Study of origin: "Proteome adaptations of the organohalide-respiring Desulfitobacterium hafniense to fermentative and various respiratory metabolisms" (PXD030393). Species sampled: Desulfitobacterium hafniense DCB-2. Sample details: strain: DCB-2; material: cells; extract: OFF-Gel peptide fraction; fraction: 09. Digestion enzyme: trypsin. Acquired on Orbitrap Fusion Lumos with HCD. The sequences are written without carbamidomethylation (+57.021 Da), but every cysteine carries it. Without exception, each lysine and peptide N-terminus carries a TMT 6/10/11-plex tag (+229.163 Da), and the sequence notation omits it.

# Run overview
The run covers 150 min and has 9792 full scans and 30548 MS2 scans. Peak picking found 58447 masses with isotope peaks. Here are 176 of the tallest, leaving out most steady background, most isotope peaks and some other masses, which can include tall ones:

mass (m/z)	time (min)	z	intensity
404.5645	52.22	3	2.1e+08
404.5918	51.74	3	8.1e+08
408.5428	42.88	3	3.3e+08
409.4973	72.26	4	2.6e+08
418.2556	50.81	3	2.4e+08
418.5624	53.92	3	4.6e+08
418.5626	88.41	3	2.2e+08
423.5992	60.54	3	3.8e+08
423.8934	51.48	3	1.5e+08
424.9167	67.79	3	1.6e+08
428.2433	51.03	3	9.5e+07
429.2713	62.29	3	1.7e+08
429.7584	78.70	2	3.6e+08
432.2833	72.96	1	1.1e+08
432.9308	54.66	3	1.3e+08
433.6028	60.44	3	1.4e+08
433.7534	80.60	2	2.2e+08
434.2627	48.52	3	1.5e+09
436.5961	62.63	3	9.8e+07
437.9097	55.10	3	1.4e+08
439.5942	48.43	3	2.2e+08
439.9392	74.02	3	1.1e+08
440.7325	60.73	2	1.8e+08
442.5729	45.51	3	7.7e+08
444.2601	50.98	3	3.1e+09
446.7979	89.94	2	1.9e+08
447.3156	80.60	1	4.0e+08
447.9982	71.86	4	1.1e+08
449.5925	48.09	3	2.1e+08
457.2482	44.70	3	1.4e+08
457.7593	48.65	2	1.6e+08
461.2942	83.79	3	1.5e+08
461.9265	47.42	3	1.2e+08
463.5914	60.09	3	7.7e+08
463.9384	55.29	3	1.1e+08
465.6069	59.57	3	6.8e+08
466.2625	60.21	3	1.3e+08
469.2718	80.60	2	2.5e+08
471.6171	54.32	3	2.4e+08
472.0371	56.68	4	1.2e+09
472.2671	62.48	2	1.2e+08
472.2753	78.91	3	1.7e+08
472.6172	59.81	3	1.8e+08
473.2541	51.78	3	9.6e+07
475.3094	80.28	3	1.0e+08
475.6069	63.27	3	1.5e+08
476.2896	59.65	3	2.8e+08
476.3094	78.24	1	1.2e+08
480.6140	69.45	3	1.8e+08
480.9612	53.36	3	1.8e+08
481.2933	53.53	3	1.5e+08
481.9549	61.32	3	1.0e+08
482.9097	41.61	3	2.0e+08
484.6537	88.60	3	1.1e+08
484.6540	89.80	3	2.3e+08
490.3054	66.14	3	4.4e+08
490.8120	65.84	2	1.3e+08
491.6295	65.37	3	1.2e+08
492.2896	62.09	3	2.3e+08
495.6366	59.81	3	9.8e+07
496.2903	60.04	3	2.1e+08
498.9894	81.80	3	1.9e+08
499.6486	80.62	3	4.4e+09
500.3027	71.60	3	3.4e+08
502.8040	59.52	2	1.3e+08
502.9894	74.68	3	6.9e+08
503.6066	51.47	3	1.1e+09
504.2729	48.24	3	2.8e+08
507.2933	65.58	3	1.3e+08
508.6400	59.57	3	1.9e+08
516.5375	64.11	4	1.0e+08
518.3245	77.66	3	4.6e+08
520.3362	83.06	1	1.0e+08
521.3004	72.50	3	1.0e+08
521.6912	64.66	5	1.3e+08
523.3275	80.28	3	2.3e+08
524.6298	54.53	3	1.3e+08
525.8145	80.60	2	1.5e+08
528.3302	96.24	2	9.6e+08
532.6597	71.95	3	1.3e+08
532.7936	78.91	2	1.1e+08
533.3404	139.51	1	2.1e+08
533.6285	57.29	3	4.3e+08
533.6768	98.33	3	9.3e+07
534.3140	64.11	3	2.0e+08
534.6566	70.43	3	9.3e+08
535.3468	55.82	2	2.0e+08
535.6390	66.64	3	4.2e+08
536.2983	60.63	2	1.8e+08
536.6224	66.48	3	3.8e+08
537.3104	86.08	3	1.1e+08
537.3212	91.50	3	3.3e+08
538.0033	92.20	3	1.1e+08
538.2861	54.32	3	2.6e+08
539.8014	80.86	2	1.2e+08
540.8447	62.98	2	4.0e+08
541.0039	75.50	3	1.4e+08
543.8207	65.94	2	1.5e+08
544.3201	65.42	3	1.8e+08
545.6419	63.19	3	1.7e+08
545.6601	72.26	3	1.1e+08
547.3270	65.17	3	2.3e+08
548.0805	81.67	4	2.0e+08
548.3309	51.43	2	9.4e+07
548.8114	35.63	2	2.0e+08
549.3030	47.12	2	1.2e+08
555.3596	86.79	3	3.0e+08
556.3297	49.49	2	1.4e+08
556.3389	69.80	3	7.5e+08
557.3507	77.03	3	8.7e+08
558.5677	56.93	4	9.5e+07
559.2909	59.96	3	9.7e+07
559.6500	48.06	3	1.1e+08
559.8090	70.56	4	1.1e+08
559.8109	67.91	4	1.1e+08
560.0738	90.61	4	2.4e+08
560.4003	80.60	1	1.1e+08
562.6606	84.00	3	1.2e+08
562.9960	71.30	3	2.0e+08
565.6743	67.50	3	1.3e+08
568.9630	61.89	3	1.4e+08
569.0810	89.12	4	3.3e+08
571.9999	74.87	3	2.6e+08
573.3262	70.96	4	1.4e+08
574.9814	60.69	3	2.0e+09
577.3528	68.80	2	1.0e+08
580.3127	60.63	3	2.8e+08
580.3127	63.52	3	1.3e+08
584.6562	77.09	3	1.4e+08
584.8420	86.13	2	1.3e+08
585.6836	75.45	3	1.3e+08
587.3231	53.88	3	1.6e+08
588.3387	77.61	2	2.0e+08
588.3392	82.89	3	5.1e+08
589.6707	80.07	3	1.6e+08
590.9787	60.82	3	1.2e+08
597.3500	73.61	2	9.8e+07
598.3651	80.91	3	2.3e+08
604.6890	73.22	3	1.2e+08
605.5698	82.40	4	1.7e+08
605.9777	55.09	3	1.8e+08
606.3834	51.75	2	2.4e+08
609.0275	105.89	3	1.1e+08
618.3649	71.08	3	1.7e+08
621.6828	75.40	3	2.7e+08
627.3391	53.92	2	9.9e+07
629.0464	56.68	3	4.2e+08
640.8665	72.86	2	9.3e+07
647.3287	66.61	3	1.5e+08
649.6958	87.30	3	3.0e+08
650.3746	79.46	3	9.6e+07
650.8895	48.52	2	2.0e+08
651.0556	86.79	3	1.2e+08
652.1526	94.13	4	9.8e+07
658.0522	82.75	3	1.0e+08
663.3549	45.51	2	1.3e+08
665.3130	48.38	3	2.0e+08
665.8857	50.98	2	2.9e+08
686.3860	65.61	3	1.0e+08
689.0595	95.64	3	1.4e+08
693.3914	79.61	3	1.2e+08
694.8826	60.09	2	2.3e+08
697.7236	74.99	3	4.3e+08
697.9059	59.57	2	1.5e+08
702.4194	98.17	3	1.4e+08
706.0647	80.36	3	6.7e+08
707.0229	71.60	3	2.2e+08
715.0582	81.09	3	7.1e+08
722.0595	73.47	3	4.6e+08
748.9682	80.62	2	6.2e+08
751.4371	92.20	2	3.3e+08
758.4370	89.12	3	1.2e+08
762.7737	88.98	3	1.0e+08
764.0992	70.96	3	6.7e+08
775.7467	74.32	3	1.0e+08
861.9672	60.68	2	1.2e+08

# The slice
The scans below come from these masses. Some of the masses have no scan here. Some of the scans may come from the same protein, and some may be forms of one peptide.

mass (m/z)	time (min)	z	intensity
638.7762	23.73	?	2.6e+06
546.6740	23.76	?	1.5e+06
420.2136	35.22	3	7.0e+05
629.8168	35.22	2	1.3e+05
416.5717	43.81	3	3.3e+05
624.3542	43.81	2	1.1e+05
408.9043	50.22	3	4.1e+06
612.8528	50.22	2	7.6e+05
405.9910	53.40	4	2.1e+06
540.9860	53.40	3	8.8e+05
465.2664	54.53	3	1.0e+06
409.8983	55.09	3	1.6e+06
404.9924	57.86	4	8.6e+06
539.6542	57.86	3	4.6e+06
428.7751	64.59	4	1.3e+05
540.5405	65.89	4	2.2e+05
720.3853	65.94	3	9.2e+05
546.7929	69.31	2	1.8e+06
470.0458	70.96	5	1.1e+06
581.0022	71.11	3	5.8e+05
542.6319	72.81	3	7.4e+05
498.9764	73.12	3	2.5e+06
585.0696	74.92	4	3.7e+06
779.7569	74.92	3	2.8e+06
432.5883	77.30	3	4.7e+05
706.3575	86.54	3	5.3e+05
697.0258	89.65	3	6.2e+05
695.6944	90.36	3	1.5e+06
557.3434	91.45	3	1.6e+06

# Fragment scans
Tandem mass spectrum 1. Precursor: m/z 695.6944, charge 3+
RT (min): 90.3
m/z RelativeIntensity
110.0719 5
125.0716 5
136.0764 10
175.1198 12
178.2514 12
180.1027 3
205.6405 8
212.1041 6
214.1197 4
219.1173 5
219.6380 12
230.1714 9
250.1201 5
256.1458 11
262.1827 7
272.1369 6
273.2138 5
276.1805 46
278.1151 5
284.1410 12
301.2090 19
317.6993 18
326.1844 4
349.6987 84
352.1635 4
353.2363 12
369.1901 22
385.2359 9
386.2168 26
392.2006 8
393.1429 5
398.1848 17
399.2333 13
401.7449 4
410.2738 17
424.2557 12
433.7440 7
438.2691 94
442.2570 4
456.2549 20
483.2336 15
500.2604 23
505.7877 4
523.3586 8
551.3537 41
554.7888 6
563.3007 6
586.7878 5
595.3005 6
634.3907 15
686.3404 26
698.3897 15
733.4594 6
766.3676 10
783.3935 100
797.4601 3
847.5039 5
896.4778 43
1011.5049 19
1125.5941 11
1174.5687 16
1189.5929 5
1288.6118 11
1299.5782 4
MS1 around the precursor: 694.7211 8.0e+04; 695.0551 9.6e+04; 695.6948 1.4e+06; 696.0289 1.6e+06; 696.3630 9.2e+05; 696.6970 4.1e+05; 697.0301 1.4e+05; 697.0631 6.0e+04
Likeliest peptide: AHLM(+15.99)VNYDLPWNPNR
Probability correct: 99%
Source protein: Helicase domain protein (Dhaf_0637, B8FV56)
Ion assignments:
110.0719 immonium H
136.0764 immonium Y
175.1198 y(1)
212.1041 internal-NP
214.1197 internal-VN
219.6380 b(2)²⁺
230.1714 intact tag
250.1201 internal-NY-CO
256.1458 internal-PW-CO
272.1369 y(2)-NH3
273.2138 a(1)
276.1805 b(3)²⁺
278.1151 internal-NY
284.1410 internal-PW
301.2090 b(1)
349.6987 b(4)²⁺
369.1901 y(3)-NH3
386.2168 y(3)
392.2006 y(6)²⁺
393.1429 internal-NYD
398.1848 internal-HLM(+15.99)
399.2333 b(5)²⁺
410.2738 a(2)
438.2691 b(2)
456.2549 b(6)²⁺
483.2336 y(4)-NH3
500.2604 y(4)
523.3586 a(3)
551.3537 b(3)
586.7878 b(8)-NH3²⁺
595.3005 b(8)²⁺
634.3907 b(4)-CH4SO
686.3404 y(5)
698.3897 b(4)
733.4594 b(5)-CH4SO
766.3676 y(6)-NH3
783.3935 y(6)
797.4601 b(5)
847.5039 b(6)-CH4SO
896.4778 y(7)
1011.5049 y(8)
1125.5941 b(8)-CH4SO
1174.5687 y(9)
1189.5929 b(8)
1288.6118 y(10)

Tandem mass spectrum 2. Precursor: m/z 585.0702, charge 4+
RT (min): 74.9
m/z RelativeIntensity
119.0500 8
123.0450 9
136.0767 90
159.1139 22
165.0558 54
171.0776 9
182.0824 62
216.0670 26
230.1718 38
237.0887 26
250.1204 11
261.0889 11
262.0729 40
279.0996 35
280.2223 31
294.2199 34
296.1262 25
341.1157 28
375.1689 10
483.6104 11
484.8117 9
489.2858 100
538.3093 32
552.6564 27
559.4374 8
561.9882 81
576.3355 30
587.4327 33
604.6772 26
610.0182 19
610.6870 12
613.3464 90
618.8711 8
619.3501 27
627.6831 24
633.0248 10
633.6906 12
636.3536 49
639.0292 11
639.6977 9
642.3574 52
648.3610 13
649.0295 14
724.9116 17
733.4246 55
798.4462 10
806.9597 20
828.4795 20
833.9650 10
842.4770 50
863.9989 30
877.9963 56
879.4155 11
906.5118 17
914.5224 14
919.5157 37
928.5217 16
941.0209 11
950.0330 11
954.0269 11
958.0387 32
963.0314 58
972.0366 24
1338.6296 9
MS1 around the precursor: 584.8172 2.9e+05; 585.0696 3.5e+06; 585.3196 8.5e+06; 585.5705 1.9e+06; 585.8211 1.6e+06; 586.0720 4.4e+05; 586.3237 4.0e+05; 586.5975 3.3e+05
Likeliest peptide: KPFHERPDFAATSVNY
Probability correct: 99%
Source protein: Helicase domain protein (Dhaf_0637, B8FV56)
Ion assignments:
136.0767 immonium Y
182.0824 y(1)
230.1718 intact tag
279.0996 y(2)-NH3
294.2199 b(1)²⁺
296.1262 y(2)
484.8117 b(4)²⁺
489.2858 b(8)³⁺
538.3093 b(9)³⁺
559.4374 a(1)
561.9882 b(10)³⁺
587.4327 b(1)
618.8711 b(6)-NH3²⁺
619.3501 b(12)³⁺
648.3610 b(13)³⁺
724.9116 b(8)-NH3²⁺
733.4246 b(8)²⁺
798.4462 b(9)-NH3²⁺
806.9597 b(9)²⁺
833.9650 b(10)-NH3²⁺
842.4770 b(10)²⁺
877.9963 b(11)²⁺
919.5157 b(12)-H2O²⁺
928.5217 b(12)²⁺
963.0314 b(13)-H2O²⁺
972.0366 b(13)²⁺

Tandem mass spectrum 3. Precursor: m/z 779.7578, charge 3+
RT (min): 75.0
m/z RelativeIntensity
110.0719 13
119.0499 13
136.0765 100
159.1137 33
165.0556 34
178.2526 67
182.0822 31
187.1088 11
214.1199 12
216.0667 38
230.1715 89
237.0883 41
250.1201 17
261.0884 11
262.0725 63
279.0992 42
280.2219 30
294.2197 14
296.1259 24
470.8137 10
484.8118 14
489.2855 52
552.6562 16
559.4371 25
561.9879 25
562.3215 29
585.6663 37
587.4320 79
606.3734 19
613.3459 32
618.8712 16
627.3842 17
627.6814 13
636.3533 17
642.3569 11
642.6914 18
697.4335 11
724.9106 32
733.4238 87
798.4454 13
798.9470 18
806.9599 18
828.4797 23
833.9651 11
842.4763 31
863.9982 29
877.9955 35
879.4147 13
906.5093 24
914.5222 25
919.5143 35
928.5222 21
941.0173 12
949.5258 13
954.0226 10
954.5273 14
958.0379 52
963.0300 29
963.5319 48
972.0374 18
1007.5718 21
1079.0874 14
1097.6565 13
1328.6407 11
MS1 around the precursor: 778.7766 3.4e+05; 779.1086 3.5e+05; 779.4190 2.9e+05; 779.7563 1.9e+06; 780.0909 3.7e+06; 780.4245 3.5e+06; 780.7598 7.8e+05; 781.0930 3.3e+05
Same neutral mass as scan 2, at another charge and at about the same time. Recurring here: scan 2's b(8)²⁺, b(9)²⁺, b(10)²⁺, b(11)²⁺, b(12)²⁺, b(13)²⁺, y(1) and y(2).
Likeliest peptide: KPFHERPDFAATSVNY
Probability correct: 99%
Source protein: Helicase domain protein (Dhaf_0637, B8FV56)
Ion assignments:
110.0719 immonium H
136.0765 immonium Y
159.1137 internal-SV-CO
182.0822 y(1)
187.1088 internal-SV
214.1199 internal-VN
230.1715 intact tag
279.0992 y(2)-NH3
294.2197 b(1)²⁺
296.1259 y(2)
484.8118 b(4)²⁺
559.4371 a(1)
587.4320 b(1)
618.8712 b(6)-NH3²⁺
627.3842 b(6)²⁺
724.9106 b(8)-NH3²⁺
733.4238 b(8)²⁺
798.4454 b(9)-NH3²⁺
798.9470 b(9)-NH3²⁺+i
806.9599 b(9)²⁺
833.9651 b(10)-NH3²⁺
842.4763 b(10)²⁺
877.9955 b(11)²⁺
919.5143 b(12)-H2O²⁺
928.5222 b(12)²⁺
963.0300 b(13)-H2O²⁺
963.5319 b(13)-NH3²⁺
972.0374 b(13)²⁺
1097.6565 b(5)

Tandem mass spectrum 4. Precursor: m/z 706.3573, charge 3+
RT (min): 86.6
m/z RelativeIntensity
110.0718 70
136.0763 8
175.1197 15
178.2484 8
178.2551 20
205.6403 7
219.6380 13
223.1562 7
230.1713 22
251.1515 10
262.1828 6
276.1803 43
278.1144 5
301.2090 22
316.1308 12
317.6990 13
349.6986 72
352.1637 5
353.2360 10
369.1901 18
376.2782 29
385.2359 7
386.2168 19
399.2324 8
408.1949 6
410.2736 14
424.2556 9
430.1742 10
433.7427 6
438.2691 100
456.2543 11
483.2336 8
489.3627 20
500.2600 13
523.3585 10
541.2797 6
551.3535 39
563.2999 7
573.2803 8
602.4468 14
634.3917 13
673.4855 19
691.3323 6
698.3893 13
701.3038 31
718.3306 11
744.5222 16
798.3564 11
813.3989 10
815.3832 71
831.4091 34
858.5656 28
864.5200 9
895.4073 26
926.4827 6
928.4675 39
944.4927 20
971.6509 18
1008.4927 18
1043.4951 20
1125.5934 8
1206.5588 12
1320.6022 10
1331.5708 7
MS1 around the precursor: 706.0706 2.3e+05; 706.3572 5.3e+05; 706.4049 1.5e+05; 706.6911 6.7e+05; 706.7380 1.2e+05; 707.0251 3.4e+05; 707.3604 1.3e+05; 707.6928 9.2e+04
Against scan 1, the neutral mass is about 31.99 Da heavier. Shared peaks include scan 1's b(3)²⁺, b(4), b(4)²⁺, b(5)²⁺, b(6)²⁺, y(1), y(3) and y(4). Moved by the same mass, divided by the ion's charge: scan 1's y(5) to 718.3306, y(6) to 815.3832, y(6)²⁺ to 408.1949, y(7) to 928.4675, y(8) to 1043.4951.
Likeliest peptide: AHLM(+15.99)VNYDLPW(+31.99)NPNR
Probability correct: 90%
Source protein: Helicase domain protein (Dhaf_0637, B8FV56)
Ion assignments:
110.0718 immonium H
136.0763 immonium Y
175.1197 y(1)
219.6380 b(2)²⁺
223.1562 internal-HL-CO
230.1713 intact tag
251.1515 internal-HL
276.1803 b(3)²⁺
278.1144 internal-NY
301.2090 b(1)
316.1308 internal-PW(+31.99)
349.6986 b(4)²⁺
369.1901 y(3)-NH3
386.2168 y(3)
399.2324 b(5)²⁺
408.1949 y(6)²⁺
410.2736 a(2)
430.1742 internal-PW(+31.99)N
438.2691 b(2)
456.2543 b(6)²⁺
483.2336 y(4)-NH3
500.2600 y(4)
523.3585 a(3)
551.3535 b(3)
634.3917 b(4)-CH4SO
698.3893 b(4)
701.3038 y(5)-NH3
718.3306 y(5)
798.3564 y(6)-NH3
815.3832 y(6)
928.4675 y(7)
1043.4951 y(8)
1125.5934 b(8)-CH4SO
1206.5588 y(9)
1320.6022 y(10)

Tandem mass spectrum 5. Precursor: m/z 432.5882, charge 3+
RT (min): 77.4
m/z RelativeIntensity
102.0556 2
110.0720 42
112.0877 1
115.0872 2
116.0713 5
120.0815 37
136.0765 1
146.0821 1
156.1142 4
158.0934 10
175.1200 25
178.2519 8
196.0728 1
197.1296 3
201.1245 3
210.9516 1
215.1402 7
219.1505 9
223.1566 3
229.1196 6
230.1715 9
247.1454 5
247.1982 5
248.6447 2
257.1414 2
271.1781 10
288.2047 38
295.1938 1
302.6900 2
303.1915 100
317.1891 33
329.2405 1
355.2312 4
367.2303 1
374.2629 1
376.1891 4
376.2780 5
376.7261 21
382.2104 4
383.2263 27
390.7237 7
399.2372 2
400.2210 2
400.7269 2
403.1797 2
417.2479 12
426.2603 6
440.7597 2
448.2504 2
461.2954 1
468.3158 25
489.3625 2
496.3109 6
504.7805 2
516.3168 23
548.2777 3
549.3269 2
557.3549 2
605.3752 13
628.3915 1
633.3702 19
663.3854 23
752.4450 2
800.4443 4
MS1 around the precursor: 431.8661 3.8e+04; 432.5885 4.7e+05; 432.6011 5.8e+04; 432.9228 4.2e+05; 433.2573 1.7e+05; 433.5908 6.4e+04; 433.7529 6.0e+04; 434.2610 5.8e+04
Likeliest peptide: H(+15.99)IHFVEIR
Probability correct: 75%
Source protein: Helicase domain protein (Dhaf_0637, B8FV56), if the peptide is right
Ion assignments:
102.0556 immonium E
110.0720 immonium H
112.0877 immonium R-NH3
120.0815 immonium F
158.0934 y(1)-NH3
175.1200 y(1)
201.1245 internal-VE-CO
219.1505 internal-FV-CO
229.1196 internal-VE
230.1715 intact tag
247.1454 internal-FV
271.1781 y(2)-NH3
288.2047 y(2)
317.1891 b(3)²⁺
355.2312 a(1)
376.1891 internal-FVE
383.2263 b(1)
390.7237 b(4)²⁺
399.2372 y(3)-H2O
400.2210 y(3)-NH3
400.7269 y(6)²⁺
417.2479 y(3)
468.3158 a(2)
496.3109 b(2)
504.7805 b(6)²⁺
516.3168 y(4)
605.3752 a(3)
633.3702 b(3)
663.3854 y(5)
800.4443 y(6)

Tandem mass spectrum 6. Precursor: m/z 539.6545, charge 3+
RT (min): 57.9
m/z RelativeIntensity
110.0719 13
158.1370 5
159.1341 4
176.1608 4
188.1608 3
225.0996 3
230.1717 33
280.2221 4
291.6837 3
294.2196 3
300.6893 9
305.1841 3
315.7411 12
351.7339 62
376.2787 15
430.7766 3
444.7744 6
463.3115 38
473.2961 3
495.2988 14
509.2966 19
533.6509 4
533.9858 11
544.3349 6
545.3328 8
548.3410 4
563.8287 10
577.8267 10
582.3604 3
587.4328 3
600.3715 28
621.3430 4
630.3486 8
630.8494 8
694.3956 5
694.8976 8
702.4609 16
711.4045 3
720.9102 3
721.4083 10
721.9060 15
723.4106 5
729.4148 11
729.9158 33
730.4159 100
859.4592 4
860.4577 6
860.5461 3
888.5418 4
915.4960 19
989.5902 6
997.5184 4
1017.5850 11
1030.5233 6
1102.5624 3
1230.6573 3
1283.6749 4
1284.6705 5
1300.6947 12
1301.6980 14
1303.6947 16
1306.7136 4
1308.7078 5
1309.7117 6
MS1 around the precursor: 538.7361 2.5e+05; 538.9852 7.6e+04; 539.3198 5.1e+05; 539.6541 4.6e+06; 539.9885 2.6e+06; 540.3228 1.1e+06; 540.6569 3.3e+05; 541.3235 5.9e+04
Likeliest peptide: KDWEHSK
Probability correct: 99%
Source protein: Radical SAM domain protein (Dhaf_4341, B8FUS6)
Ion assignments:
110.0719 immonium H
225.0996 internal-HS
230.1717 intact tag
291.6837 y(3)-H2O²⁺
294.2196 b(1)²⁺
300.6893 y(3)²⁺
351.7339 b(2)²⁺
376.2787 y(1)
444.7744 b(3)²⁺
463.3115 y(2)
509.2966 b(4)²⁺
533.6509 precursor-H2O³⁺
577.8267 b(5)²⁺
582.3604 y(3)-H2O
587.4328 b(1)
600.3715 y(3)
621.3430 b(6)²⁺
702.4609 b(2)
711.4045 y(4)-H2O
729.4148 y(4)
860.5461 a(3)
888.5418 b(3)
915.4960 y(5)
989.5902 a(4)
1017.5850 b(4)
1030.5233 y(6)

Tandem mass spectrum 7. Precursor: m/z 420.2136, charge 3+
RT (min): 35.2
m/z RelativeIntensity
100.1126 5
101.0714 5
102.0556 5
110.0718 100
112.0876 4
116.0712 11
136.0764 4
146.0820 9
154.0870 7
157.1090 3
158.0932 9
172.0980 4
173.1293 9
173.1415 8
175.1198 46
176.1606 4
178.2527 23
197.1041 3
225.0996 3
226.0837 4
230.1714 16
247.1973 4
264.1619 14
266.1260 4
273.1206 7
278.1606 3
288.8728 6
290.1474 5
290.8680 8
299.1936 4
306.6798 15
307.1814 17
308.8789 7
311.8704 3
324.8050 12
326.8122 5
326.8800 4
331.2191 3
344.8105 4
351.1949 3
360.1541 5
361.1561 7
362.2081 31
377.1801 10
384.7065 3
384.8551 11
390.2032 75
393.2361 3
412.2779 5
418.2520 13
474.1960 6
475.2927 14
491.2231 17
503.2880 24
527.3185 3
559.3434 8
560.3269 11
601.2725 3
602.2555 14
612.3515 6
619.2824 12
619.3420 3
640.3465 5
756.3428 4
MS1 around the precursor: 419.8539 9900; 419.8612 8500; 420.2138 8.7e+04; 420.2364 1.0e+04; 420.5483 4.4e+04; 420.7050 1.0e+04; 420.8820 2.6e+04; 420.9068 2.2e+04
Likeliest peptide: CIHQNSDR
Probability correct: 99%
Source protein: PAS modulated sigma54 specific transcriptional regulator, Fis family (Dhaf_1727, B8FPV9)
Ion assignments:
101.0714 immonium Q
110.0718 immonium H
112.0876 immonium R-NH3
157.1090 y(1)-H2O
158.0932 y(1)-NH3
175.1198 y(1)
230.1714 intact tag
266.1260 internal-HQ
273.1206 y(2)-NH3
290.1474 y(2)
360.1541 y(3)-NH3
362.2081 a(1)
377.1801 y(3)
384.7065 b(4)²⁺
390.2032 b(1)
474.1960 y(4)-NH3
475.2927 a(2)
491.2231 y(4)
503.2880 b(2)
601.2725 y(5)-H2O
602.2555 y(5)-NH3
612.3515 a(3)
619.2824 y(5)
640.3465 b(3)
756.3428 y(6)

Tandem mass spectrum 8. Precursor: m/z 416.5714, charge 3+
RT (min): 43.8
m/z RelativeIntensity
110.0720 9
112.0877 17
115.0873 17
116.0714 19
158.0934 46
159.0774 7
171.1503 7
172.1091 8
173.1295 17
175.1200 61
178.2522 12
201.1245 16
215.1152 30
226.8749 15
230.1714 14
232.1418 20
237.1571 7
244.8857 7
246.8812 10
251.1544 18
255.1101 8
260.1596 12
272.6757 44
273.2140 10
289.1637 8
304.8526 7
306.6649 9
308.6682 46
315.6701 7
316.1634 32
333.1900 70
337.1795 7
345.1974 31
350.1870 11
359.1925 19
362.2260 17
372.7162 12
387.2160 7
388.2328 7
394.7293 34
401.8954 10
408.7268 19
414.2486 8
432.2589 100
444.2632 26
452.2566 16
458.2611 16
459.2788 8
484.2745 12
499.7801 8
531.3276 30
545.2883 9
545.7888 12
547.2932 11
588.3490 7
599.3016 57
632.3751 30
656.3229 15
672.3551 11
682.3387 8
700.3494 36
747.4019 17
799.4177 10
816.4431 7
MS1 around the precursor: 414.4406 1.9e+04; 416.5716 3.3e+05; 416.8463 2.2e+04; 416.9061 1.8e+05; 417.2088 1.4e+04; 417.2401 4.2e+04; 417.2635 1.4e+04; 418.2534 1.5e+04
Likeliest peptide: DRDTVVTGR
Probability correct: 99%
Source protein: Probable nitronate monooxygenase (Dhaf_3819, B8FRS5)
Ion assignments:
112.0877 immonium R-NH3
158.0934 y(1)-NH3
159.0774 internal-TG
173.1295 internal-TV-CO
175.1200 y(1)
201.1245 internal-TV
215.1152 y(2)-NH3
230.1714 intact tag
232.1418 y(2)
251.1544 b(2)²⁺
308.6682 b(3)²⁺
316.1634 y(3)-NH3
333.1900 y(3)
345.1974 b(1)
350.1870 b(4)-H2O²⁺
359.1925 b(4)²⁺
408.7268 b(5)²⁺
414.2486 y(4)-H2O
432.2589 y(4)
452.2566 y(8)²⁺
458.2611 b(6)²⁺
484.2745 b(2)-NH3
499.7801 b(7)-H2O²⁺
531.3276 y(5)
599.3016 b(3)-NH3
632.3751 y(6)
700.3494 b(4)-NH3
747.4019 y(7)
799.4177 b(5)-NH3
816.4431 b(5)

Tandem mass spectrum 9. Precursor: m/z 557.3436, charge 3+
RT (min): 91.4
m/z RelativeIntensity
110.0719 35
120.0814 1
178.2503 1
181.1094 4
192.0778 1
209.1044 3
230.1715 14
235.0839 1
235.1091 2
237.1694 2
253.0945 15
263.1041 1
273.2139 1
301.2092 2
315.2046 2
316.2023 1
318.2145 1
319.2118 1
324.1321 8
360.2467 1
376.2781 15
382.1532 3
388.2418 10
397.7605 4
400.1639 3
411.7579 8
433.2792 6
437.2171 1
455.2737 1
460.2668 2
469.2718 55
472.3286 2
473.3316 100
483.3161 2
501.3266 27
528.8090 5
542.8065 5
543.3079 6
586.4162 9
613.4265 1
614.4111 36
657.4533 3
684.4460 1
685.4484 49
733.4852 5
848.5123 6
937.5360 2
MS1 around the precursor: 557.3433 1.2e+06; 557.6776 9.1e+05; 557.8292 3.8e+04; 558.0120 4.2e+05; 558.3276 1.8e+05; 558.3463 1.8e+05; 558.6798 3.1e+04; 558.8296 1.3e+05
Likeliest peptide: ASIIAHDFIPK
Probability correct: 99%
Source protein: GCN5-related N-acetyltransferase (Dhaf_2531, B8FUE4)
Ion assignments:
110.0719 immonium H
120.0814 immonium F
181.1094 internal-AH-CO
209.1044 internal-AH
230.1715 intact tag
235.1091 internal-DF-CO
237.1694 y(2)²⁺
253.0945 internal-HD
263.1041 internal-DF
273.2139 a(1)
301.2092 b(1)
324.1321 internal-AHD
360.2467 a(2)
376.2781 y(1)
388.2418 b(2)
400.1639 internal-HDF
411.7579 b(6)²⁺
437.2171 internal-IAHD
460.2668 b(7)-H2O²⁺
469.2718 b(7)²⁺
473.3316 y(2)
483.3161 b(3)-H2O
501.3266 b(3)
528.8090 y(7)²⁺
542.8065 b(8)²⁺
543.3079 b(8)²⁺+i
586.4162 y(3)
614.4111 b(4)
657.4533 a(5)
685.4484 b(5)
733.4852 y(4)
848.5123 y(5)
937.5360 b(7)

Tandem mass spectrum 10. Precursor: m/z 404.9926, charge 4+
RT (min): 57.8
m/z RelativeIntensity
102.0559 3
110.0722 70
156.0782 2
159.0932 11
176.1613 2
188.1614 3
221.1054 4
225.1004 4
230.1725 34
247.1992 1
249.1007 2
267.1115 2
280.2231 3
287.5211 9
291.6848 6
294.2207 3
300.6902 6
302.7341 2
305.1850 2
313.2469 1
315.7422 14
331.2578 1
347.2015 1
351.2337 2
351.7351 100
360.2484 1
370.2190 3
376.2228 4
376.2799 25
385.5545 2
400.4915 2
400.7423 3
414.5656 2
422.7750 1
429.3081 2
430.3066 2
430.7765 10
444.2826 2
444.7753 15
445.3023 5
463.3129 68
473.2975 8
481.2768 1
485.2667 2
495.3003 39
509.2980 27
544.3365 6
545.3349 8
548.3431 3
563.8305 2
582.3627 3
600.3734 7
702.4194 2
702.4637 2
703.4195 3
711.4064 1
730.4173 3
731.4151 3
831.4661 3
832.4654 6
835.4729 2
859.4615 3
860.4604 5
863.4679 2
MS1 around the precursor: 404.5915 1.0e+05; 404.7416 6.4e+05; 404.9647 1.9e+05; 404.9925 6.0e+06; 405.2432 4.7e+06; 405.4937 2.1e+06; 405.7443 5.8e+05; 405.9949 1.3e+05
Same neutral mass as scan 6, in a different charge state and at about the same time. The peaks in common include that scan's b(2), b(2)²⁺, b(3)²⁺, b(4)²⁺, y(1), y(2), y(3) and y(3)²⁺.
Likeliest peptide: KDWEHSK
Probability correct: 99%
Source protein: Radical SAM domain protein (Dhaf_4341, B8FUS6)
Ion assignments:
102.0559 immonium E
110.0722 immonium H
159.0932 immonium W
225.1004 internal-HS
230.1725 intact tag
249.1007 internal-EH-H2O
267.1115 internal-EH
291.6848 y(3)-H2O²⁺
294.2207 b(1)²⁺
300.6902 y(3)²⁺
351.7351 b(2)²⁺
376.2799 y(1)
385.5545 b(5)³⁺
400.4915 precursor-H2O⁴⁺
400.7423 precursor-H2O⁴⁺+i
414.5656 b(6)³⁺
444.7753 b(3)²⁺
445.3023 y(2)-H2O
463.3129 y(2)
509.2980 b(4)²⁺
582.3627 y(3)-H2O
600.3734 y(3)
702.4637 b(2)
711.4064 y(4)-H2O

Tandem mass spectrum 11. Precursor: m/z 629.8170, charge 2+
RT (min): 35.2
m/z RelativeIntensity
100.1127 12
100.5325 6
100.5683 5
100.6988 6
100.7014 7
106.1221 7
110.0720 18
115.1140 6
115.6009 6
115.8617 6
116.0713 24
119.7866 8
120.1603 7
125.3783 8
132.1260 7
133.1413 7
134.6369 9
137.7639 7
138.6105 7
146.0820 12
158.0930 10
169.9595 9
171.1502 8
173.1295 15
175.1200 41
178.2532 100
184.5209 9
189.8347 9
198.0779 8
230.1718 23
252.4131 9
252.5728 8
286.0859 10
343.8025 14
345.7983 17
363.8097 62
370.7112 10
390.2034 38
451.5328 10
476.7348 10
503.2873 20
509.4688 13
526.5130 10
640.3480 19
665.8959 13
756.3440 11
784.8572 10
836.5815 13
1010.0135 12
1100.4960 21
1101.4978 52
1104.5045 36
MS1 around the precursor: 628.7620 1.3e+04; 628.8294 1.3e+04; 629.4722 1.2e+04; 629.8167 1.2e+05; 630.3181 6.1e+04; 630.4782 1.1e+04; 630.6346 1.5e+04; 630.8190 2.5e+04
The same neutral mass as scan 7, in a different charge state and at about the same time. Recurring here: scan 7's b(1), b(2), b(3), y(1) and y(6).
Likeliest peptide: CIHQNSDR
Probability correct: 90%
Source protein: PAS modulated sigma54 specific transcriptional regulator, Fis family (Dhaf_1727, B8FPV9)
Ion assignments:
110.0720 immonium H
158.0930 y(1)-NH3
175.1200 y(1)
230.1718 intact tag
390.2034 b(1)
476.7348 b(6)-NH3²⁺
503.2873 b(2)
640.3480 b(3)
756.3440 y(6)

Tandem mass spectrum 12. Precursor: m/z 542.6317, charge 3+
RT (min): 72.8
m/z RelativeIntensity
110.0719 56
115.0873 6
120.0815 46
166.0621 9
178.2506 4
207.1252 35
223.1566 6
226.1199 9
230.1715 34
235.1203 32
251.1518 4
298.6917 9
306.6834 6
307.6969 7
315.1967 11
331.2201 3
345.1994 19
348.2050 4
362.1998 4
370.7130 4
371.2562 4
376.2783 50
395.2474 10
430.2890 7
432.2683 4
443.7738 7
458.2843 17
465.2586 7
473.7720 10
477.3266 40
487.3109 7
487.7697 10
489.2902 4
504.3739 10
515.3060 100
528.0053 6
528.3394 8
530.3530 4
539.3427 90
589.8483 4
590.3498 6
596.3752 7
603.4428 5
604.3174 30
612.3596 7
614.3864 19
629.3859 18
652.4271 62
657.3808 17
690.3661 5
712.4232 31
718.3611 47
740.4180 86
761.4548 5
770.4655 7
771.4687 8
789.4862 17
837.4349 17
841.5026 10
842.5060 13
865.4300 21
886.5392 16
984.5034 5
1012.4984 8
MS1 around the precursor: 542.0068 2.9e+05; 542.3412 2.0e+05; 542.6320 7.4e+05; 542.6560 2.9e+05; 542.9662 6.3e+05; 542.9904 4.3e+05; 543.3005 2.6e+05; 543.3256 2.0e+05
Likeliest peptide: TTGDNFFHTK
Probability correct: 99%
Source protein: Transcriptional regulator, LysR family (Dhaf_0858, B8FX35)
Ion assignments:
110.0719 immonium H
120.0815 immonium F
230.1715 intact tag
298.6917 y(3)-H2O²⁺
307.6969 y(3)²⁺
331.2201 b(1)
376.2783 y(1)
432.2683 b(2)
477.3266 y(2)
489.2902 b(3)
596.3752 y(3)-H2O
604.3174 b(4)
614.3864 y(3)
690.3661 a(5)
718.3611 b(5)
761.4548 y(4)
837.4349 a(6)
865.4300 b(6)
984.5034 a(7)
1012.4984 b(7)
Probable second peptide in the scan: DLGPQPHIYK (3+), giving b(2) 458.2843, b(3) 515.3060, y(2) 539.3427, b(4) 612.3596, y(3) 652.4271, b(5) 740.4180, y(4) 789.4862, y(5) 886.5392

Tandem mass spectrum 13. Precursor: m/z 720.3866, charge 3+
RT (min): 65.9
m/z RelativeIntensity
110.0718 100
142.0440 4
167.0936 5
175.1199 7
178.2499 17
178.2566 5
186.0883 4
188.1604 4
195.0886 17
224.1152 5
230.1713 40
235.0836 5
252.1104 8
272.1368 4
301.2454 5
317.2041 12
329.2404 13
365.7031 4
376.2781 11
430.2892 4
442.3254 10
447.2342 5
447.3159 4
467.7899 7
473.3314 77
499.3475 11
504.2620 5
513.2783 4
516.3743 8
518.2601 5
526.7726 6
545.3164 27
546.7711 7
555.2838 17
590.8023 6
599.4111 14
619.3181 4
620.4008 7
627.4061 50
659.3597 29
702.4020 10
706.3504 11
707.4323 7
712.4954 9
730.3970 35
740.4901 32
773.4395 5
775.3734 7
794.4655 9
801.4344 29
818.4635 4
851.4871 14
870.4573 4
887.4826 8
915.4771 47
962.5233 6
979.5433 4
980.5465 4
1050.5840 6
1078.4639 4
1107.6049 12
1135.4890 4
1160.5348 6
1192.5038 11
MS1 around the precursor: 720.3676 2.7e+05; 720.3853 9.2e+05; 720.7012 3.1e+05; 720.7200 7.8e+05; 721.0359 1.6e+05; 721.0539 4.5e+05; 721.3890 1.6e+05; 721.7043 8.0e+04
Likeliest peptide: SIDNAANHGAQGSSFPK
Probability correct: 99%
Source protein: PAS modulated sigma54 specific transcriptional regulator, Fis family (Dhaf_1727, B8FPV9)
Ion assignments:
110.0718 immonium H
167.0936 internal-HG-CO
186.0883 internal-NA
195.0886 internal-HG
224.1152 internal-NH-CO
230.1713 intact tag
252.1104 internal-NH
317.2041 b(1)
376.2781 y(1)
430.2892 b(2)
473.3314 y(2)
518.2601 b(8)-NH3²⁺
526.7726 b(8)²⁺
545.3164 b(3)
546.7711 b(9)-NH3²⁺
555.2838 b(9)²⁺
590.8023 b(10)²⁺
620.4008 y(3)
659.3597 b(4)
702.4020 a(5)
707.4323 y(4)
730.3970 b(5)
773.4395 a(6)
794.4655 y(5)
801.4344 b(6)
851.4871 y(6)
887.4826 a(7)
915.4771 b(7)
962.5233 y(7)-NH3
979.5433 y(7)
980.5465 y(7)+i
1050.5840 y(8)
1107.6049 y(9)

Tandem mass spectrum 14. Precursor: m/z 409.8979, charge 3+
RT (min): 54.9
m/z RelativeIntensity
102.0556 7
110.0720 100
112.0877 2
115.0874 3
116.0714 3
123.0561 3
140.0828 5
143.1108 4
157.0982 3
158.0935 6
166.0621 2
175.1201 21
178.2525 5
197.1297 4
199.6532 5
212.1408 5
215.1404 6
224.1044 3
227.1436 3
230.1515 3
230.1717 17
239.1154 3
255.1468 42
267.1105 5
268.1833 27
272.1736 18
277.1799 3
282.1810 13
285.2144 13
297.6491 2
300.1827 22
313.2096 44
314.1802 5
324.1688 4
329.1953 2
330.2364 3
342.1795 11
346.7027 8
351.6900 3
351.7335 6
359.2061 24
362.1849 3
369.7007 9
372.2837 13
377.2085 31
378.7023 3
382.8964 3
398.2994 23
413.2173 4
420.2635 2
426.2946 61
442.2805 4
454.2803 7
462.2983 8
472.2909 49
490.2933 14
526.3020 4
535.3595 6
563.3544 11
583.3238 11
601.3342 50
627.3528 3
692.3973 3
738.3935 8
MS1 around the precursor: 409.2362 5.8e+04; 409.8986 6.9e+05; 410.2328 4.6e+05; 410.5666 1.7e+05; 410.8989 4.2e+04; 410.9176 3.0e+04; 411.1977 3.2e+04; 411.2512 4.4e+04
Likeliest peptide: M(+15.99)IHELSPR
Probability correct: 99%
Source protein: GAF modulated sigma54 specific transcriptional regulator, Fis family (Dhaf_3148, B8G1B8)
Ion assignments:
102.0556 immonium E
110.0720 immonium H
112.0877 immonium R-NH3
158.0935 y(1)-NH3
175.1201 y(1)
230.1717 intact tag
239.1154 internal-HE-CO
255.1468 y(2)-NH3
267.1105 internal-HE
272.1736 y(2)
314.1802 b(3)²⁺
342.1795 y(3)-NH3
359.2061 y(3)
369.7007 y(6)²⁺
377.2085 b(1)
378.7023 b(4)²⁺
426.2946 b(2)-CH4SO
454.2803 y(4)-H2O
462.2983 a(2)
472.2909 y(4)
490.2933 b(2)
563.3544 b(3)-CH4SO
583.3238 y(5)-H2O
601.3342 y(5)
627.3528 b(3)
692.3973 b(4)-CH4SO
738.3935 y(6)

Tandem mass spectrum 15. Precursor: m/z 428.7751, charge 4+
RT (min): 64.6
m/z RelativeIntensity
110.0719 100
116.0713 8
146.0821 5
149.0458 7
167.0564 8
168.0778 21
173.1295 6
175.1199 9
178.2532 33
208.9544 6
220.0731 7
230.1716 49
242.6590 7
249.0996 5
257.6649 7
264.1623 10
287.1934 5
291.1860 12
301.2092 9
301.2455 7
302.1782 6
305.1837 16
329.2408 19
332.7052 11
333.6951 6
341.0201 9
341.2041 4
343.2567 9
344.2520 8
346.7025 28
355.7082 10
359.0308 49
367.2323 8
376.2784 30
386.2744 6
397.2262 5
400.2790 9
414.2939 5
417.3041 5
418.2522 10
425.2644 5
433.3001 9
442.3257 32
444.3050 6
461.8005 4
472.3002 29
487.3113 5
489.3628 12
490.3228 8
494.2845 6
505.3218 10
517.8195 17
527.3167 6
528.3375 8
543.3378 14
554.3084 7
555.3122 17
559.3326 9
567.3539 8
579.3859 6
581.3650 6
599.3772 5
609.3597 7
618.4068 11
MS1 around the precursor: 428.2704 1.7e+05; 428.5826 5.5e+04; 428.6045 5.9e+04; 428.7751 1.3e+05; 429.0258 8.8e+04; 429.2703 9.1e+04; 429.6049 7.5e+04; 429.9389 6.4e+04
Likeliest peptide: VIHVDEKGK
Probability correct: 99%
Source protein: RNA binding S1 domain protein (Dhaf_0142, B8FZC7)
Ion assignments:
110.0719 immonium H
230.1716 intact tag
301.2455 a(1)
329.2408 b(1)
376.2784 y(1)
433.3001 y(2)
442.3257 b(2)
517.8195 y(5)²⁺
567.3539 y(6)²⁺
579.3859 b(3)

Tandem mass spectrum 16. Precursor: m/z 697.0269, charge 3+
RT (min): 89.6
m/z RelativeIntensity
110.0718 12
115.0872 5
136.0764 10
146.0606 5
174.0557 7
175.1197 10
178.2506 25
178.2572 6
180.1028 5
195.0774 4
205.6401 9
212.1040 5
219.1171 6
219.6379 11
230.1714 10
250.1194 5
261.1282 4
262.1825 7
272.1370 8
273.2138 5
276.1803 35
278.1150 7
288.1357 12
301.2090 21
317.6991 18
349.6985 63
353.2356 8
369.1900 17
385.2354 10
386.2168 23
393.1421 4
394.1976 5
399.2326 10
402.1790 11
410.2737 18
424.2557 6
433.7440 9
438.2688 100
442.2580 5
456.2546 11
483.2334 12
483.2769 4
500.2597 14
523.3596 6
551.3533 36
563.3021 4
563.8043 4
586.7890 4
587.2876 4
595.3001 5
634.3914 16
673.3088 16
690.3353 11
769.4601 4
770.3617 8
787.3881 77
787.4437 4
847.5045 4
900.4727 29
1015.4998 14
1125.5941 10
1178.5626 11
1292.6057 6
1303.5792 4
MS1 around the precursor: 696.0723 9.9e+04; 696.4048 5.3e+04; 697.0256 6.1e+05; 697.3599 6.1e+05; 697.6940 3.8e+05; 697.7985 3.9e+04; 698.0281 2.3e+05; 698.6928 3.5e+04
Compared with scan 1, this peptide measures about 4.00 Da heavier. The peaks in common include scan 1's b(3)²⁺, b(4)²⁺, b(5)²⁺, b(6)²⁺, b(8)²⁺, y(1), y(3) and y(4). Moved by the same mass, divided by the ion's charge: scan 1's y(5) to 690.3353, y(6) to 787.3881, y(6)²⁺ to 394.1976, y(7) to 900.4727, y(8) to 1015.4998.
Likeliest peptide: AHLM(+15.99)VNYDLPW(+3.99)NPNR
Probability correct: 90%
Source protein: Helicase domain protein (Dhaf_0637, B8FV56)
Ion assignments:
110.0718 immonium H
136.0764 immonium Y
175.1197 y(1)
212.1040 internal-NP
219.6379 b(2)²⁺
230.1714 intact tag
250.1194 internal-NY-CO
261.1282 internal-LM(+15.99)
272.1370 y(2)-NH3
273.2138 a(1)
276.1803 b(3)²⁺
278.1150 internal-NY
288.1357 internal-PW(+3.99)
301.2090 b(1)
349.6985 b(4)²⁺
369.1900 y(3)-NH3
386.2168 y(3)
393.1421 internal-NYD
394.1976 y(6)²⁺
399.2326 b(5)²⁺
402.1790 internal-PW(+3.99)N
410.2737 a(2)
438.2688 b(2)
456.2546 b(6)²⁺
483.2334 y(4)-NH3
500.2597 y(4)
523.3596 a(3)
551.3533 b(3)
586.7890 b(8)-NH3²⁺
587.2876 b(8)-NH3²⁺+i
595.3001 b(8)²⁺
634.3914 b(4)-CH4SO
673.3088 y(5)-NH3
690.3353 y(5)
770.3617 y(6)-NH3
787.3881 y(6)
847.5045 b(6)-CH4SO
900.4727 y(7)
1015.4998 y(8)
1125.5941 b(8)-CH4SO
1178.5626 y(9)
1292.6057 y(10)

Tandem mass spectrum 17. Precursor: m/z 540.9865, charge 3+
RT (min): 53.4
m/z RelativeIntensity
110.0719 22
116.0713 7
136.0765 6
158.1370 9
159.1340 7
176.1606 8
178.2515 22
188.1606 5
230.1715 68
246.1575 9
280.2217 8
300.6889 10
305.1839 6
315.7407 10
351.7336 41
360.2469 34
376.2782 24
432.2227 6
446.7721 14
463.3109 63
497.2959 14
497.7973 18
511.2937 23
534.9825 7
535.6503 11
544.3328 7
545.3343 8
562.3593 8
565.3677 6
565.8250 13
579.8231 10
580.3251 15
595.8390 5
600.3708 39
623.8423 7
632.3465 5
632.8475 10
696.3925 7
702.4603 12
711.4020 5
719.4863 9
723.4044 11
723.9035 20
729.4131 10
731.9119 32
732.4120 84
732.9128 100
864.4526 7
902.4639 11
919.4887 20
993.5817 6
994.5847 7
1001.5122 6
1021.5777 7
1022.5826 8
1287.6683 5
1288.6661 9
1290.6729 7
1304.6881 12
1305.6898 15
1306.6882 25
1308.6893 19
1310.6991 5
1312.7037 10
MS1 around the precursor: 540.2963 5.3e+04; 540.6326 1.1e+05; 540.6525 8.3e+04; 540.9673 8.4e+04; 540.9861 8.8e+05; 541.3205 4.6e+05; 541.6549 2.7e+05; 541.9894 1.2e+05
Against scan 6, the neutral mass is about 4.00 Da heavier. Recurring here: that scan's b(2), b(2)²⁺, y(1), y(2), y(3), y(3)²⁺ and y(4). Moved by the same mass, divided by the ion's charge: scan 6's b(3)²⁺ to 446.7721, b(4) to 1021.5777, b(4)²⁺ to 511.2937, b(5)²⁺ to 579.8231, y(5) to 919.4887.
Likeliest peptide: KDW(+3.99)EHSK
Probability correct: 90%
Source protein: Radical SAM domain protein (Dhaf_4341, B8FUS6)
Ion assignments:
110.0719 immonium H
230.1715 intact tag
300.6889 y(3)²⁺
351.7336 b(2)²⁺
376.2782 y(1)
446.7721 b(3)²⁺
463.3109 y(2)
511.2937 b(4)²⁺
534.9825 precursor-H2O³⁺
579.8231 b(5)²⁺
600.3708 y(3)
702.4603 b(2)
711.4020 y(4)-H2O
729.4131 y(4)
902.4639 y(5)-NH3
919.4887 y(5)
993.5817 a(4)
994.5847 a(4)+i
1021.5777 b(4)
1022.5826 b(4)+i

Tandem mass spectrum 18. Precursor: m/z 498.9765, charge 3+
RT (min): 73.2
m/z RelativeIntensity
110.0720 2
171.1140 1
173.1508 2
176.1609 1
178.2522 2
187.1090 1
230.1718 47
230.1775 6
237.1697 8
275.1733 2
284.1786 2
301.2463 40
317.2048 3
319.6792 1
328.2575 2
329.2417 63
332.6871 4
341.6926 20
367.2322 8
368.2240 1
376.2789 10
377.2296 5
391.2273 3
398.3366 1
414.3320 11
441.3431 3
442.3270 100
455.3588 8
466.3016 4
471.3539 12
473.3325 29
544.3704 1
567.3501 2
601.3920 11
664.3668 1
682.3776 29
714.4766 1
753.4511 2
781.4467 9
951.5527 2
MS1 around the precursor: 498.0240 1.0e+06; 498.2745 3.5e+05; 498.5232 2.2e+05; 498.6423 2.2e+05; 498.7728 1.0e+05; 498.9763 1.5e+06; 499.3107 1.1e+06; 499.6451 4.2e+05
Likeliest peptide: HVTDVLGAPK
Probability correct: 99%
Source protein: GAF modulated sigma54 specific transcriptional regulator, Fis family (Dhaf_3148, B8G1B8)
Ion assignments:
110.0720 immonium H
230.1718 intact tag
237.1697 y(2)²⁺
275.1733 b(3)-H2O²⁺
284.1786 b(3)²⁺
332.6871 b(4)-H2O²⁺
341.6926 b(4)²⁺
367.2322 b(1)
376.2789 y(1)
391.2273 b(5)²⁺
466.3016 b(2)
473.3325 y(2)
544.3704 y(3)
567.3501 b(3)
601.3920 y(4)
664.3668 b(4)-H2O
682.3776 b(4)
714.4766 y(5)
753.4511 a(5)
781.4467 b(5)
951.5527 b(7)

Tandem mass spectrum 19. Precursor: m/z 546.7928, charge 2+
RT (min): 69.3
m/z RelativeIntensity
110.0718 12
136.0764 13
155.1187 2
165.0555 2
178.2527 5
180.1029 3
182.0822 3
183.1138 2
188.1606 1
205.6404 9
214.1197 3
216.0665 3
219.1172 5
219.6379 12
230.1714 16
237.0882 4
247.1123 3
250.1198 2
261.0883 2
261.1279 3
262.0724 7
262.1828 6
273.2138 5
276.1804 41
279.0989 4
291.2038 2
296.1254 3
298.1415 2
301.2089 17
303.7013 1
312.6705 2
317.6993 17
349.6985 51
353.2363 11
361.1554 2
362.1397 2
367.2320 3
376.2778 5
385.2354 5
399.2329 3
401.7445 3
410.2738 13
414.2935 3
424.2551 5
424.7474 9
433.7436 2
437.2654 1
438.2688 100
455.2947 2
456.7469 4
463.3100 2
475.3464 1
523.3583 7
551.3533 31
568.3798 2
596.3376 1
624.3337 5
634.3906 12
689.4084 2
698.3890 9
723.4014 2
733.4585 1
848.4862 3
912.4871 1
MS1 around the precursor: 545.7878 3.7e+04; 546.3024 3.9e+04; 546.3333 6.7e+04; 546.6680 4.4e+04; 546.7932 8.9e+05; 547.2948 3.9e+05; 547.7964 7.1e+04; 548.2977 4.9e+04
Against scan 1, the neutral mass is about 992.49 Da lighter. Recurring here: that scan's b(1), b(2), b(3), b(4), b(4)²⁺ and b(5)²⁺. Shifted by that mass: that scan's y(9) to 182.0822 (y(1) here), y(10) to 296.1254 (y(2) here).
Likeliest peptide: AHLM(+15.99)VNY
Probability correct: 99%
Source protein: Helicase domain protein (Dhaf_0637, B8FV56)
Ion assignments:
110.0718 immonium H
136.0764 immonium Y
182.0822 y(1)
214.1197 internal-VN
219.1172 internal-M(+15.99)V-CO
230.1714 intact tag
247.1123 internal-M(+15.99)V
261.1279 internal-LM(+15.99)
273.2138 a(1)
279.0989 y(2)-NH3
296.1254 y(2)
301.2089 b(1)
349.6985 b(4)²⁺
361.1554 internal-M(+15.99)VN
399.2329 b(5)²⁺
410.2738 a(2)
438.2688 b(2)
523.3583 a(3)
551.3533 b(3)
634.3906 b(4)-CH4SO
698.3890 b(4)
733.4585 b(5)-CH4SO

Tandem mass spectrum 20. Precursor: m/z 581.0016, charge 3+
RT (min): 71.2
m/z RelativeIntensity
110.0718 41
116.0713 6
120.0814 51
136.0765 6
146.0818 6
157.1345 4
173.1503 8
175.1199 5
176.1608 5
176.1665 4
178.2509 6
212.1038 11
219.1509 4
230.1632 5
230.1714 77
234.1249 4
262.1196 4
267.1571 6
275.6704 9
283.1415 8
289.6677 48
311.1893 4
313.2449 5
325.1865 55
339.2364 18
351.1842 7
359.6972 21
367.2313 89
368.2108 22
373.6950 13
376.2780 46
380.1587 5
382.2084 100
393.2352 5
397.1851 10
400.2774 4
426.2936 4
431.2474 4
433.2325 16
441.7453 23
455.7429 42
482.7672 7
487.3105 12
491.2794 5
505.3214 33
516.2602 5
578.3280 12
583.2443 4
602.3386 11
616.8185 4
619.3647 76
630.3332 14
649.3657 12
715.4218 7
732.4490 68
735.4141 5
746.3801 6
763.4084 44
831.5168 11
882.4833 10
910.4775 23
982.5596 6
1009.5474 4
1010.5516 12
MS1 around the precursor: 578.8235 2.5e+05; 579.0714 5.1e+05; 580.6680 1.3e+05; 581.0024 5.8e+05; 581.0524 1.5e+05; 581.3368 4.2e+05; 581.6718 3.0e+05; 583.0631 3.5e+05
Likeliest peptide: HPNANFVINEK
Probability correct: 99%
Source protein: Transcriptional regulator, LysR family (Dhaf_0858, B8FX35)
Ion assignments:
110.0718 immonium H
120.0814 immonium F
212.1038 internal-PN
230.1714 intact tag
234.1249 internal-NF-CO
262.1196 internal-NF
283.1415 internal-PNA
289.6677 b(3)²⁺
325.1865 b(4)²⁺
339.2364 a(1)
367.2313 b(1)
373.6950 b(5)-NH3²⁺
376.2780 y(1)
382.2084 b(5)²⁺
397.1851 internal-PNAN
455.7429 b(6)²⁺
487.3105 y(2)-H2O
505.3214 y(2)
578.3280 b(3)
602.3386 y(3)-NH3
619.3647 y(3)
649.3657 b(4)
715.4218 y(4)-NH3
732.4490 y(4)
735.4141 a(5)
746.3801 b(5)-NH3
763.4084 b(5)
831.5168 y(5)
882.4833 a(6)
910.4775 b(6)
1009.5474 b(7)

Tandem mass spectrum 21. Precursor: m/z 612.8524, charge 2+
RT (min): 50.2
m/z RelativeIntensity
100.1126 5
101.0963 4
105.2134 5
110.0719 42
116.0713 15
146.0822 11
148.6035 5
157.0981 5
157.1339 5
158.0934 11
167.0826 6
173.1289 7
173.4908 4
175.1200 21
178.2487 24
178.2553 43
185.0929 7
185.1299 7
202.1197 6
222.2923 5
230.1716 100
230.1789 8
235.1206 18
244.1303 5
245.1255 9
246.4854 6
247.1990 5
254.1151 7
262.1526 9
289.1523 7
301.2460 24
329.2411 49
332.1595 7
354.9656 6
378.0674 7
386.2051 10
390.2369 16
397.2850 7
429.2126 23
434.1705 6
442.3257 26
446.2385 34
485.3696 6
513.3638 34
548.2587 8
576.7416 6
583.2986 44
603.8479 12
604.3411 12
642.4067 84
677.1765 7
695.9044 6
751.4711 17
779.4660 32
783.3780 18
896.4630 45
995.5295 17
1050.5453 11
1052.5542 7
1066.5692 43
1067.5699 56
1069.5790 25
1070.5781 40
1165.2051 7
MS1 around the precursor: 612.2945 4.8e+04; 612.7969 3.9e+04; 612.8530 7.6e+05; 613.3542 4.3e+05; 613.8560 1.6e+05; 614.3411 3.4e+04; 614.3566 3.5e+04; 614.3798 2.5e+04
Likeliest peptide: VLAEHPSSR
Probability correct: 99%
Source protein: HTH-type transcriptional regulatory protein TyrR (Dhaf_1326, B8G264)
Ion assignments:
110.0719 immonium H
157.0981 internal-PS-CO
157.1339 internal-LA-CO
158.0934 y(1)-NH3
167.0826 internal-PS-H2O
175.1200 y(1)
185.0929 internal-PS
185.1299 internal-LA
230.1716 intact tag
235.1206 internal-HP
245.1255 y(2)-NH3
262.1526 y(2)
301.2460 a(1)
329.2411 b(1)
332.1595 y(3)-NH3
390.2369 b(5)²⁺
429.2126 y(4)-NH3
442.3257 b(2)
446.2385 y(4)
485.3696 a(3)
513.3638 b(3)
583.2986 y(5)
603.8479 precursor-H2O²⁺
604.3411 precursor-NH3²⁺
642.4067 b(4)
751.4711 a(5)
779.4660 b(5)
783.3780 y(7)
896.4630 y(8)

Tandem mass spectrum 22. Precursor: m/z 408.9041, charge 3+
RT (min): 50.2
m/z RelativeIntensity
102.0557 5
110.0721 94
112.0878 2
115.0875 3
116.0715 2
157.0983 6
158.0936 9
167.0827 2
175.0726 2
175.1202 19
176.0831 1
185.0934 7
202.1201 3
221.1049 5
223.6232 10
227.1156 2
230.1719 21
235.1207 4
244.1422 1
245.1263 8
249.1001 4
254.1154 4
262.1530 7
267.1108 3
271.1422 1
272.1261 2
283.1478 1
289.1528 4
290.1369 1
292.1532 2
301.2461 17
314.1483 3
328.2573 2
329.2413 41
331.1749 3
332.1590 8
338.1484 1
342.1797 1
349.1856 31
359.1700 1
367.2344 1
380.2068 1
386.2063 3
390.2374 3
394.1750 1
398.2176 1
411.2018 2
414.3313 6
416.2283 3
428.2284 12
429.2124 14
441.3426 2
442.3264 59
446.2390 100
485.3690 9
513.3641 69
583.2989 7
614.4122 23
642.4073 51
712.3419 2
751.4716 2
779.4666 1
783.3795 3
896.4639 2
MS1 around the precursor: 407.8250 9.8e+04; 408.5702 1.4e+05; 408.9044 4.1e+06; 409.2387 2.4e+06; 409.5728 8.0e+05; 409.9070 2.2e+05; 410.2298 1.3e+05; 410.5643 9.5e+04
Same neutral mass as scan 21, at another charge and at about the same time. Shared peaks include scan 21's b(5), b(5)²⁺, y(1), y(2), y(4), y(5), y(7) and y(8).
Likeliest peptide: VLAEHPSSR
Probability correct: 99%
Source protein: HTH-type transcriptional regulatory protein TyrR (Dhaf_1326, B8G264)
Ion assignments:
102.0557 immonium E
110.0721 immonium H
112.0878 immonium R-NH3
157.0983 internal-PS-CO
158.0936 y(1)-NH3
167.0827 internal-PS-H2O
175.0726 internal-SS
175.1202 y(1)
185.0934 internal-PS
223.6232 y(4)²⁺
230.1719 intact tag
235.1207 internal-HP
244.1422 y(2)-H2O
245.1263 y(2)-NH3
249.1001 internal-EH-H2O
254.1154 internal-PSS-H2O
262.1530 y(2)
267.1108 internal-EH
272.1261 internal-PSS
283.1478 y(5)-H2O²⁺
292.1532 y(5)²⁺
301.2461 a(1)
329.2413 b(1)
331.1749 y(3)-H2O
332.1590 y(3)-NH3
338.1484 internal-AEH
349.1856 y(3)
390.2374 b(5)²⁺
414.3313 a(2)
428.2284 y(4)-H2O
429.2124 y(4)-NH3
442.3264 b(2)
446.2390 y(4)
485.3690 a(3)
513.3641 b(3)
583.2989 y(5)
614.4122 a(4)
642.4073 b(4)
712.3419 y(6)
751.4716 a(5)
779.4666 b(5)
783.3795 y(7)
896.4639 y(8)

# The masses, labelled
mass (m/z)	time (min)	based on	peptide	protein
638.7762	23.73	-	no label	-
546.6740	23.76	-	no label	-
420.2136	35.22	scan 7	CIHQNSDR	PAS modulated sigma54 specific transcriptional regulator, Fis family (B8FPV9)
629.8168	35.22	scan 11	CIHQNSDR	PAS modulated sigma54 specific transcriptional regulator, Fis family (B8FPV9)
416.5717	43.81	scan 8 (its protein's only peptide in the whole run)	DRDTVVTGR	Probable nitronate monooxygenase (B8FRS5) (rests on one peptide)
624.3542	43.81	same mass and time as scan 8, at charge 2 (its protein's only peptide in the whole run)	DRDTVVTGR	Probable nitronate monooxygenase (B8FRS5) (rests on one peptide)
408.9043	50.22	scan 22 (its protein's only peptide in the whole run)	VLAEHPSSR	HTH-type transcriptional regulatory protein TyrR (B8G264) (rests on one peptide)
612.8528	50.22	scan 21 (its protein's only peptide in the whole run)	VLAEHPSSR	HTH-type transcriptional regulatory protein TyrR (B8G264) (rests on one peptide)
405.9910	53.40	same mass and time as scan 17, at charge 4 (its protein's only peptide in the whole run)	KDW(+3.99)EHSK	Radical SAM domain protein (B8FUS6) (rests on one peptide)
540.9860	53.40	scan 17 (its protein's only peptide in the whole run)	KDW(+3.99)EHSK	Radical SAM domain protein (B8FUS6) (rests on one peptide)
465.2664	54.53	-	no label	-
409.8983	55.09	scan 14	M(+15.99)IHELSPR	GAF modulated sigma54 specific transcriptional regulator, Fis family (B8G1B8)
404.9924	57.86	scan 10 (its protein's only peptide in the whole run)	KDWEHSK	Radical SAM domain protein (B8FUS6) (rests on one peptide)
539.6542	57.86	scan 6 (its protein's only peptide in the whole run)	KDWEHSK	Radical SAM domain protein (B8FUS6) (rests on one peptide)
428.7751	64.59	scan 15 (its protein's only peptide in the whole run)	VIHVDEKGK	RNA binding S1 domain protein (B8FZC7) (rests on one peptide)
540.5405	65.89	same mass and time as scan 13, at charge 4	SIDNAANHGAQGSSFPK	PAS modulated sigma54 specific transcriptional regulator, Fis family (B8FPV9)
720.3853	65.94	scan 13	SIDNAANHGAQGSSFPK	PAS modulated sigma54 specific transcriptional regulator, Fis family (B8FPV9)
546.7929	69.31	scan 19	AHLM(+15.99)VNY	Helicase domain protein (B8FV56)
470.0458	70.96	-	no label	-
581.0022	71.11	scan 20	HPNANFVINEK	Transcriptional regulator, LysR family (B8FX35)
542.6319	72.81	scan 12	TTGDNFFHTK	Transcriptional regulator, LysR family (B8FX35)
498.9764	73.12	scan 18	HVTDVLGAPK	GAF modulated sigma54 specific transcriptional regulator, Fis family (B8G1B8)
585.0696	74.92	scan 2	KPFHERPDFAATSVNY	Helicase domain protein (B8FV56)
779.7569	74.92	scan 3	KPFHERPDFAATSVNY	Helicase domain protein (B8FV56)
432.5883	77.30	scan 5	H(+15.99)IHFVEIR (uncertain)	Helicase domain protein (B8FV56), if the peptide is right
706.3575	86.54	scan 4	AHLM(+15.99)VNYDLPW(+31.99)NPNR	Helicase domain protein (B8FV56)
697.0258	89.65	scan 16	AHLM(+15.99)VNYDLPW(+3.99)NPNR	Helicase domain protein (B8FV56)
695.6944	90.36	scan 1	AHLM(+15.99)VNYDLPWNPNR	Helicase domain protein (B8FV56)
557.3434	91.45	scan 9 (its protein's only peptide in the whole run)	ASIIAHDFIPK	GCN5-related N-acetyltransferase (B8FUE4) (rests on one peptide)

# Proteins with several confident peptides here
- Scans 1, 2, 3, 4, 16 and 19: 3 peptides of Helicase domain protein (Dhaf_0637, B8FV56). These scans cover residues 571-585 and 1137-1152 of its 1168 residues. Scan 5 may belong here too.
- Scans 7, 11 and 13: 2 peptides of PAS modulated sigma54 specific transcriptional regulator, Fis family (Dhaf_1727, B8FPV9). These scans cover residues 192-199 and 400-416 of its 482 residues.
- Scans 12 and 20: 2 peptides of Transcriptional regulator, LysR family (Dhaf_0858, B8FX35). These scans cover residues 84-93 and 122-132 of its 309 residues.
- Scans 14 and 18: 2 peptides of GAF modulated sigma54 specific transcriptional regulator, Fis family (Dhaf_3148, B8G1B8). These scans cover residues 255-264 and 359-366 of its 628 residues.